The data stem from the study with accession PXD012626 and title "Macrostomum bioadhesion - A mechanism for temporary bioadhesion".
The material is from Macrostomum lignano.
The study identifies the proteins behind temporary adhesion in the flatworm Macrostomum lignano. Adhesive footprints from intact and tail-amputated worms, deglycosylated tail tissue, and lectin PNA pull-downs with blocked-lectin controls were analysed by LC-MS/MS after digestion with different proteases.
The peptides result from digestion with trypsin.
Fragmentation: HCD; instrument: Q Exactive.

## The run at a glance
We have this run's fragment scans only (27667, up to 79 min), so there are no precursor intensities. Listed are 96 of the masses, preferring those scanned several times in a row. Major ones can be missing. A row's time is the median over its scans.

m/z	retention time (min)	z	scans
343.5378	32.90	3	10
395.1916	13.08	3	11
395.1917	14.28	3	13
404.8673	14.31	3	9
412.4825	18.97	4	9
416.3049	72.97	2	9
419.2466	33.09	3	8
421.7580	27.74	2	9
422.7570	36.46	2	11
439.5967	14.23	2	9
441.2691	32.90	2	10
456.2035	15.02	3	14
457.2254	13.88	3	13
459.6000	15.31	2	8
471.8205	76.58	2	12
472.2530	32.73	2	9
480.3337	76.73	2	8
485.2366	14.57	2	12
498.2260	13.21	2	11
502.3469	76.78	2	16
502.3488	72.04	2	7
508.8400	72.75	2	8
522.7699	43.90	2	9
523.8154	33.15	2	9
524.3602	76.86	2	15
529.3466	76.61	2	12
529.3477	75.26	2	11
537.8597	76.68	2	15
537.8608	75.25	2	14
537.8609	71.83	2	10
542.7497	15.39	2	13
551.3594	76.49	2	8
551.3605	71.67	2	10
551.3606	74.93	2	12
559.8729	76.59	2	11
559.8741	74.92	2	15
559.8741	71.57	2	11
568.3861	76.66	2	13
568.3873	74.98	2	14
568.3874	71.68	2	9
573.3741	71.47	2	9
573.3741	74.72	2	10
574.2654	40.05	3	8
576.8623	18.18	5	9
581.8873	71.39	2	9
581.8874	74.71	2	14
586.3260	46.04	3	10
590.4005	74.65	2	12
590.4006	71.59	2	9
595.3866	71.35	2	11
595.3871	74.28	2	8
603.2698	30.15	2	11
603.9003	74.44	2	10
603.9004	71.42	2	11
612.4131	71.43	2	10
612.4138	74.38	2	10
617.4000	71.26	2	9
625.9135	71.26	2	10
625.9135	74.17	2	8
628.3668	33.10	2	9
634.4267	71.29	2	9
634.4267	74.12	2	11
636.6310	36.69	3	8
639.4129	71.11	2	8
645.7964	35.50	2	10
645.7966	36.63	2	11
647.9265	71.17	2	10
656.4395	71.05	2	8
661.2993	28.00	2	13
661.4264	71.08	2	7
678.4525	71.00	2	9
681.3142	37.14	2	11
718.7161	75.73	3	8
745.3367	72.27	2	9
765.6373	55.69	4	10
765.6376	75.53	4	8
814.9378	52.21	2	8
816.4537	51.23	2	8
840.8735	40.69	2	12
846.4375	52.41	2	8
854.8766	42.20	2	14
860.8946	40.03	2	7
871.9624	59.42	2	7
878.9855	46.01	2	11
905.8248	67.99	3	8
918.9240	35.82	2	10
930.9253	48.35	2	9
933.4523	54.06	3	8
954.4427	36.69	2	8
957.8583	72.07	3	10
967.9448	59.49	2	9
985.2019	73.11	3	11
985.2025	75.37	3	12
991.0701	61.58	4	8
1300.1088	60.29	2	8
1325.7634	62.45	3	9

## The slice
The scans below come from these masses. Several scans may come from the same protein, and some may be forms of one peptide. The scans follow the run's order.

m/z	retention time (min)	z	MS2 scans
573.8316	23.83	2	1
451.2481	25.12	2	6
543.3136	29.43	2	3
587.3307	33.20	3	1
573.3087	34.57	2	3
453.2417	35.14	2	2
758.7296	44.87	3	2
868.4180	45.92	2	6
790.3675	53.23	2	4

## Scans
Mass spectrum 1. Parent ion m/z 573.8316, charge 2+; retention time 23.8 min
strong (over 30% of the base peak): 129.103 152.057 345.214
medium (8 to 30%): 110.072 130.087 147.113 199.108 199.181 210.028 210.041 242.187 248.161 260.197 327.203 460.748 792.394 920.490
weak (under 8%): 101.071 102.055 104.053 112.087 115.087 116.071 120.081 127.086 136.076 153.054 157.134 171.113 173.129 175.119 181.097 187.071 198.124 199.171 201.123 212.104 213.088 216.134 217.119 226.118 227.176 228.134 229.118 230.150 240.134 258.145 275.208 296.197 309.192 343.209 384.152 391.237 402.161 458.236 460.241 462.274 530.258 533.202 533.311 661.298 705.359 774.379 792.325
Peak annotations: y1 (147.113), y2 (260.197), y3 (391.237), y4 (462.274), y5 (533.311), y7 (705.359), y8 (792.394), y9 (920.490), y9 2+ (460.748), b2 (227.176), y1-H2O (129.103), y1-NH3 (130.087), y2-H2O (242.187), y8-H2O (774.379), a2 (199.181), imm. M (104.053)
Possible peptides:
#1 ILKSGDAAMIK, secure
Source protein: Elongation factor 1-alpha (A0A1I8GGZ6)

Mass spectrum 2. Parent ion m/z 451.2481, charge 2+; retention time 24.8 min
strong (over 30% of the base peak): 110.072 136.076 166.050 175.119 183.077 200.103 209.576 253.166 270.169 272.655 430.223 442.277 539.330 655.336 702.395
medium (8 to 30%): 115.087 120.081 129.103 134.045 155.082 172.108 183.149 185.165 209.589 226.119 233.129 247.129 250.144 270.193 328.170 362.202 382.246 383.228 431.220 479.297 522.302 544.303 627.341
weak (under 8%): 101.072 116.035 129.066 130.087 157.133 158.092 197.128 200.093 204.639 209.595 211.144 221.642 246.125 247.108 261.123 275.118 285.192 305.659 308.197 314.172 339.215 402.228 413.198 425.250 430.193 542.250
Peak annotations: y1 (175.119), y4 (442.277), y4 2+ (221.642), y5 (539.330), y5 2+ (270.169), y6 (702.395), b2 (200.103), y1-NH3 (158.092), y4-NH3 (425.250), y5-NH3 (522.302), b2-NH3 (183.077), a2 (172.108), internal-PL-CO (183.149), internal-PL (211.144), internal-YP-CO (233.129), internal-YP (261.123), internal-PPL (308.197), imm. Q (101.072), imm. Y (136.076)
Possible peptides:
#1 AQYPPLGR, probable
Source protein: Elongation factor 1-alpha (A0A1I8GGZ6)

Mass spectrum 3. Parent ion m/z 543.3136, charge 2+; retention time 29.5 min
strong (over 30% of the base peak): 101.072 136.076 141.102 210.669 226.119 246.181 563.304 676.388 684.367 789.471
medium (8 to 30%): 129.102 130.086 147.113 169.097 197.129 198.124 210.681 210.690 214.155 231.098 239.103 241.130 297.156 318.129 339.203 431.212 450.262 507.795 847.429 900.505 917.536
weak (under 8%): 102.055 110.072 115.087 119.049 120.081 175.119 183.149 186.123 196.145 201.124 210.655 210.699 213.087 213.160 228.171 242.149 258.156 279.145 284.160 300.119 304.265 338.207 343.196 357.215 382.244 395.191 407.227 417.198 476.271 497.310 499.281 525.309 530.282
Peak annotations: y1 (147.113), y2 (246.181), y4 (476.271), y5 (563.304), y6 (676.388), y7 (789.471), y8 (917.536), y9 2+ (507.795), b2 (169.097), b3 (297.156), y1-H2O (129.102), y1-NH3 (130.086), y2-H2O (228.171), y3-H2O (357.215), y8-NH3 (900.505), y8-H2O 2+ (450.262), y9-NH3 2+ (499.281), b3-H2O (279.145), a2 (141.102), internal-STE-H2O (300.119), internal-STE (318.129), internal-PQI (339.203), internal-STEV (417.198), internal-LSTE (431.212), imm. Q (101.072), imm. E (102.055)
Possible peptides:
#1 APQILSTEVK, secure
Source protein: Elongation factor 1-alpha (A0A1I8GGZ6)

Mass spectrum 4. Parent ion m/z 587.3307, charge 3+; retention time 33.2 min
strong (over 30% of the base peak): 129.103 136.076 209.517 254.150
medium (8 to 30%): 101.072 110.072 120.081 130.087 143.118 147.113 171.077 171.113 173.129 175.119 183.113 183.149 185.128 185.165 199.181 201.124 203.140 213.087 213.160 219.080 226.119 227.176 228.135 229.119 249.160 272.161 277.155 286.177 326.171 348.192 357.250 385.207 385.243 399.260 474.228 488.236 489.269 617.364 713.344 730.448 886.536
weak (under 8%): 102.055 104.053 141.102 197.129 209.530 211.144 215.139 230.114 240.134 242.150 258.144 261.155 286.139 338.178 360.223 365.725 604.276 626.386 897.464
Peak annotations: y1 (147.113), y2 (261.155), y3 (360.223), y4 (489.269), y5 (617.364), y6 (730.448), y6 2+ (365.725), y8 (886.536), b5 (604.276), y1-H2O (129.103), y1-NH3 (130.087), a2 (219.080), imm. Q (101.072), imm. E (102.055), imm. M (104.053)
Possible peptides:
#1 DMKQTVAVGVIKEVNK at M+1, probable
Source protein: Elongation factor 1-alpha (A0A1I8GGZ6)

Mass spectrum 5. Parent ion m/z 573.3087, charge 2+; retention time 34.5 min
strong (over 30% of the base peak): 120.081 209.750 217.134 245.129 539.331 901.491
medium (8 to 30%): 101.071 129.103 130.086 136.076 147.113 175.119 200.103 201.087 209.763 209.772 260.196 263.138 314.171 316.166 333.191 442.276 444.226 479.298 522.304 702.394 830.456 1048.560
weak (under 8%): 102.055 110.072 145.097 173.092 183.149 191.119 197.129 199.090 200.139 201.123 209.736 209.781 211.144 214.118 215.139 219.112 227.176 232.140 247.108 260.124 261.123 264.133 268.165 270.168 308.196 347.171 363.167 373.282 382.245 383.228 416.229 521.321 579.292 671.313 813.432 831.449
Compared with scan 2, the neutral mass is about 244.12 Da heavier. Shared peaks include that scan's y1, y4, y5, y5 2+ and y6. Shifted by that mass: that scan's b2 to 444.226 (b4 here).
Peak annotations: y1 (175.119), y2 (232.140), y4 (442.276), y5 (539.331), y5 2+ (270.168), y6 (702.394), y7 (830.456), y8 (901.491), y9 (1048.560), b2 (245.129), b3 (316.166), b4 (444.226), y5-NH3 (522.304), y7-NH3 (813.432), a2 (217.134), a4 (416.229), internal-PL-CO (183.149), internal-FA-CO (191.119), internal-AQ (200.103), internal-PL (211.144), internal-FA (219.112), internal-YP (261.123), internal-PLG (268.165), internal-PPL (308.196), internal-FAQ (347.171), internal-AQY (363.167), imm. Q (101.071), imm. F (120.081), imm. Y (136.076)
Possible peptides:
#1 PFAQYPPLGR, secure
Source protein: Elongation factor 1-alpha (A0A1I8GGZ6)

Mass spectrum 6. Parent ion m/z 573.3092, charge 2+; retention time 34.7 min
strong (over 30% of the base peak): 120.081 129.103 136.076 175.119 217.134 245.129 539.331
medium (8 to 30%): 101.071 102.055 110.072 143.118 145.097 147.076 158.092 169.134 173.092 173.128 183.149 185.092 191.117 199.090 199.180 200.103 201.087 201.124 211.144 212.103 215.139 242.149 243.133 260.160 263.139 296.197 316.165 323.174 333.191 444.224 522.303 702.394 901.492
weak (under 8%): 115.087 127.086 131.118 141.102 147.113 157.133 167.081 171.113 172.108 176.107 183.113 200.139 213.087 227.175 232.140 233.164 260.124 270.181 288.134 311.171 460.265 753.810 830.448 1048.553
The same precursor as scan 5 and at about the same time. Shared peaks include scan 5's b4, y1, y2, y5, y6, y7, y8 and y9.
Peak annotations: y1 (175.119), y2 (232.140), y5 (539.331), y6 (702.394), y7 (830.448), y8 (901.492), y9 (1048.553), b2 (245.129), b3 (316.165), b4 (444.224), y1-NH3 (158.092), y5-NH3 (522.303), a2 (217.134), internal-LG-CO (143.118), internal-LG (171.113), internal-AQ-CO (172.108), internal-PL-CO (183.149), internal-AQ (200.103), internal-PL (211.144), imm. Q (101.071), imm. F (120.081), imm. Y (136.076)
Possible peptides:
#1 PFAQYPPLGR, secure
Source protein: Elongation factor 1-alpha (A0A1I8GGZ6)

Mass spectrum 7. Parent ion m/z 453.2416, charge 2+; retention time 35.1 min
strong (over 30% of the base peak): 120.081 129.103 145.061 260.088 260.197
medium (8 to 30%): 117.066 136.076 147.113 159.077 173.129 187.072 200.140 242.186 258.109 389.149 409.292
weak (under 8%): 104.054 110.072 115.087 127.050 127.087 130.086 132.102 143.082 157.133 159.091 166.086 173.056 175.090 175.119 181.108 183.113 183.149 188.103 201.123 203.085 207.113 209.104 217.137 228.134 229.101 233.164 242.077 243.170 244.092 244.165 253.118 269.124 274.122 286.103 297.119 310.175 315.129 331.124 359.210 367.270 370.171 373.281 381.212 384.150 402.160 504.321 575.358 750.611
Peak annotations: y1 (132.102), y2 (260.197), y3 (373.281), y4 (504.321), y5 (575.358), y7 2+ (381.212), b2 (145.061), b3 (260.088), b4 (331.124), b5 (402.160), y2-H2O (242.186), y2-NH3 (243.170), b2-H2O (127.050), b3-H2O (242.077), b5-H2O (384.150), a2 (117.066), internal-GDA (244.092), internal-DAA (258.109), internal-AAM (274.122), internal-GDAA (315.129), internal-DAAM (389.149), imm. M (104.054)
Possible peptides:
#1 SGDAAMIKL, secure
Source protein: Elongation factor 1-alpha (A0A1I8GGZ6)

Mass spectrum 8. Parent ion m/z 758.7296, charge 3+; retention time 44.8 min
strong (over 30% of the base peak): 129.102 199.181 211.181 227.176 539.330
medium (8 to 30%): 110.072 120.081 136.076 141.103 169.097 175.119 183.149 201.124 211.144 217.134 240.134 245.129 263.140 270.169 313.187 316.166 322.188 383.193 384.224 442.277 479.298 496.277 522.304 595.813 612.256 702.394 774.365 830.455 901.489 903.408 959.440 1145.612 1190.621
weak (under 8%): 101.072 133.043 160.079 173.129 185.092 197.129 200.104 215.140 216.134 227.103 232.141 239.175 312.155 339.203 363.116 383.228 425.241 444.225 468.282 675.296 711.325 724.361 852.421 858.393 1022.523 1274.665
Compared with scan 6, the neutral mass is about 1128.56 Da heavier. Recurring here: scan 6's y1, y2, y5, y6, y7 and y8.
Peak annotations: y1 (175.119), y2 (232.141), y4 (442.277), y5 (539.330), y5 2+ (270.169), y6 (702.394), y7 (830.455), y8 (901.489), y10 (1145.612), y11 (1274.665), b2 (227.176), y5-NH3 (522.304), a2 (199.181), internal-IP-CO (183.149), internal-PS (185.092), internal-AQ (200.104), internal-IP (211.144), internal-SK (216.134), internal-PF-CO (217.134), internal-EP (227.103), internal-PF (245.129), internal-PSK (313.187), internal-PFA (316.166), internal-AMC[Carbamidomethyl] (363.116), internal-PSKA (384.224), internal-PFAQ (444.225), internal-PSKAMC[Carbamidomethyl] (675.296), imm. Q (101.072), imm. F (120.081), imm. C(cam) (133.043), imm. Y (136.076)
Possible peptides:
#1 LIPSKAMC[Carbamidomethyl]VEPFAQYPPLGR, secure
Source protein: Elongation factor 1-alpha (A0A1I8GGZ6)

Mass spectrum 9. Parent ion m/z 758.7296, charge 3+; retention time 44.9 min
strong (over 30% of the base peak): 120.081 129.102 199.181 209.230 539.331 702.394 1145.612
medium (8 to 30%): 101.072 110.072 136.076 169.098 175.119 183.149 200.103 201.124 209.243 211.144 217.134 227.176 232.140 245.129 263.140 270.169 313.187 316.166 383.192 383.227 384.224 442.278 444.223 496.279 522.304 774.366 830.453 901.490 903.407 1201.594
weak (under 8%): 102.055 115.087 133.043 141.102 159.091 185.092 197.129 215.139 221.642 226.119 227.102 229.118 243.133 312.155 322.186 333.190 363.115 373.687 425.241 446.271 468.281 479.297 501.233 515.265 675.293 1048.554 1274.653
Same precursor as scan 8 and at about the same time. The peaks in common include that scan's y4, y5, y5 2+, y6, y7, y8, y10 and y11.
Peak annotations: y1 (175.119), y2 (232.140), y4 (442.278), y4 2+ (221.642), y5 (539.331), y5 2+ (270.169), y6 (702.394), y7 (830.453), y8 (901.490), y9 (1048.554), y10 (1145.612), y11 (1274.653), b2 (227.176), y5-NH3 (522.304), a2 (199.181), internal-IP-CO (183.149), internal-PS (185.092), internal-AQ (200.103), internal-VE-CO (201.124), internal-IP (211.144), internal-PF-CO (217.134), internal-EP (227.102), internal-VE (229.118), internal-PF (245.129), internal-PSK (313.187), internal-PFA (316.166), internal-AMC[Carbamidomethyl] (363.115), internal-PSKA (384.224), internal-PFAQ (444.223), internal-PSKAM (515.265), internal-PSKAMC[Carbamidomethyl] (675.293), imm. Q (101.072), imm. E (102.055), imm. F (120.081), imm. C(cam) (133.043), imm. Y (136.076)
Possible peptides:
#1 LIPSKAMC[Carbamidomethyl]VEPFAQYPPLGR, secure
Source protein: Elongation factor 1-alpha (A0A1I8GGZ6)

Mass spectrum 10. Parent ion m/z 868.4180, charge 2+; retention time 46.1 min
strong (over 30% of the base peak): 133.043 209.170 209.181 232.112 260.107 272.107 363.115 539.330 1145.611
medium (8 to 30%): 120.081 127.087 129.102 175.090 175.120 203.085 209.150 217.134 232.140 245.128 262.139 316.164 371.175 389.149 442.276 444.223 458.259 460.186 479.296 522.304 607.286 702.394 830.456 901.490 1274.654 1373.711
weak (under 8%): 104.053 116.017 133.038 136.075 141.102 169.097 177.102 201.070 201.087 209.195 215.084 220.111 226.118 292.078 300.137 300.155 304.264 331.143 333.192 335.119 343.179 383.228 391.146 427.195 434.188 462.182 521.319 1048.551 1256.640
Against scan 8, the neutral mass is about 538.35 Da lighter. Shared peaks include that scan's y2, y4, y5, y6, y7, y8, y10 and y11.
Peak annotations: y1 (175.120), y2 (232.140), y4 (442.276), y5 (539.330), y6 (702.394), y7 (830.456), y8 (901.490), y9 (1048.551), y10 (1145.611), y11 (1274.654), y12 (1373.711), b2 (203.085), b3 (363.115), b4 (462.182), y5-NH3 (522.304), y11-H2O (1256.640), a2 (175.090), a3 (335.119), a4 (434.188), internal-PF-CO (217.134), internal-C[Carbamidomethyl]V-CO (232.112), internal-PF (245.128), internal-C[Carbamidomethyl]V (260.107), internal-MC[Carbamidomethyl] (292.078), internal-PFA (316.164), internal-C[Carbamidomethyl]VE (389.149), internal-MC[Carbamidomethyl]V (391.146), internal-PFAQ (444.223), internal-PFAQY (607.286), imm. M (104.053), imm. F (120.081), imm. C(cam) (133.043), imm. Y (136.075)
Possible peptides:
#1 AMC[Carbamidomethyl]VEPFAQYPPLGR, secure
Source protein: Elongation factor 1-alpha (A0A1I8GGZ6)

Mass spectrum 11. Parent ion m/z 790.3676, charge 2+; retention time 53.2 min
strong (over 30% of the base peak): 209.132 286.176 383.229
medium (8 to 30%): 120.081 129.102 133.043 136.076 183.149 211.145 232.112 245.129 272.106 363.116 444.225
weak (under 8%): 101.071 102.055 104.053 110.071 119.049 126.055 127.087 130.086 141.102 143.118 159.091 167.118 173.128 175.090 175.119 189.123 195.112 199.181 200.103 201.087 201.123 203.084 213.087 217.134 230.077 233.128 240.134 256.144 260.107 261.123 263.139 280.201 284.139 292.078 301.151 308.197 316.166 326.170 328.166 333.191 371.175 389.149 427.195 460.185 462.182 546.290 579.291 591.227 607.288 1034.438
Relative to scan 10, this peptide measures about 156.10 Da lighter. Shared peaks include scan 10's b2, b3 and b4. Moved by the same mass: scan 10's y4 to 286.176 (y3 here), y5 to 383.229 (y4 here), y6 to 546.290 (y5 here).
Peak annotations: y2 (189.123), y3 (286.176), y4 (383.229), y5 (546.290), b2 (203.084), b3 (363.116), b4 (462.182), b5 (591.227), b9 (1034.438), a2 (175.090), internal-PP-CO (167.118), internal-PL-CO (183.149), internal-PP (195.112), internal-AQ (200.103), internal-PL (211.145), internal-PF-CO (217.134), internal-C[Carbamidomethyl]V-CO (232.112), internal-YP-CO (233.128), internal-PF (245.129), internal-C[Carbamidomethyl]V (260.107), internal-YP (261.123), internal-MC[Carbamidomethyl] (292.078), internal-PPL (308.197), internal-PFA (316.166), internal-VEP (326.170), internal-C[Carbamidomethyl]VE (389.149), internal-PFAQ (444.225), internal-PFAQY (607.288), imm. Q (101.071), imm. E (102.055), imm. M (104.053), imm. F (120.081), imm. C(cam) (133.043), imm. Y (136.076)
Possible peptides:
#1 AMC[Carbamidomethyl]VEPFAQYPPLG, secure
Source protein: Elongation factor 1-alpha (A0A1I8GGZ6)

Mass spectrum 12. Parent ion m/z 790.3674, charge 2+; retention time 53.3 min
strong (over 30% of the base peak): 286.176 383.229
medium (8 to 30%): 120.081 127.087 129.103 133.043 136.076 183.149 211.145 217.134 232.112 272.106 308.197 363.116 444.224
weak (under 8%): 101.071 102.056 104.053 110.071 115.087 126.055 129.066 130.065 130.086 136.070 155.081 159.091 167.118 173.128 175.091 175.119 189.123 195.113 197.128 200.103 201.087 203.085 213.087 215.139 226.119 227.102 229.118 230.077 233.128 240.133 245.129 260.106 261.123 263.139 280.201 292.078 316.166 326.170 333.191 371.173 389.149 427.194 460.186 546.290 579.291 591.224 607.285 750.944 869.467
The same precursor as scan 11 and at about the same time. Shared peaks include scan 11's b2, b3, b5, y2, y3, y4 and y5.
Peak annotations: y2 (189.123), y3 (286.176), y4 (383.229), y5 (546.290), b2 (203.085), b3 (363.116), b5 (591.224), a2 (175.091), internal-PP-CO (167.118), internal-PL-CO (183.149), internal-PP (195.113), internal-AQ (200.103), internal-PL (211.145), internal-PF-CO (217.134), internal-EP (227.102), internal-VE (229.118), internal-C[Carbamidomethyl]V-CO (232.112), internal-YP-CO (233.128), internal-PF (245.129), internal-C[Carbamidomethyl]V (260.106), internal-YP (261.123), internal-MC[Carbamidomethyl] (292.078), internal-PPL (308.197), internal-PFA (316.166), internal-VEP (326.170), internal-C[Carbamidomethyl]VE (389.149), internal-PFAQ (444.224), internal-PFAQY (607.285), imm. Q (101.071), imm. E (102.056), imm. M (104.053), imm. F (120.081), imm. C(cam) (133.043), imm. Y (136.076)
Possible peptides:
#1 AMC[Carbamidomethyl]VEPFAQYPPLG, secure
Source protein: Elongation factor 1-alpha (A0A1I8GGZ6)

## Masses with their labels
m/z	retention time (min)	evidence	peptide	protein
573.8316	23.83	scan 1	ILKSGDAAMIK	Elongation factor 1-alpha (A0A1I8GGZ6)
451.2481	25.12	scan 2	AQYPPLGR	Elongation factor 1-alpha (A0A1I8GGZ6)
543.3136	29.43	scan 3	APQILSTEVK	Elongation factor 1-alpha (A0A1I8GGZ6)
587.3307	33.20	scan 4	DMKQTVAVGVIKEVNK at M+1	Elongation factor 1-alpha (A0A1I8GGZ6)
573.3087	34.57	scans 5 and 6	PFAQYPPLGR	Elongation factor 1-alpha (A0A1I8GGZ6)
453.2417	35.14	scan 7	SGDAAMIKL	Elongation factor 1-alpha (A0A1I8GGZ6)
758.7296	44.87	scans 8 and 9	LIPSKAMC[Carbamidomethyl]VEPFAQYPPLGR	Elongation factor 1-alpha (A0A1I8GGZ6)
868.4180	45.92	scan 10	AMC[Carbamidomethyl]VEPFAQYPPLGR	Elongation factor 1-alpha (A0A1I8GGZ6)
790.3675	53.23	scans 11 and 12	AMC[Carbamidomethyl]VEPFAQYPPLG	Elongation factor 1-alpha (A0A1I8GGZ6)

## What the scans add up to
- Scans 1, 2, 3, 4, 5, 6, 7, 8, 9, 10, 11 and 12: 9 peptides of Elongation factor 1-alpha (A0A1I8GGZ6). These scans cover residues 288-297, 400-430 and 435-450 of its 961 residues.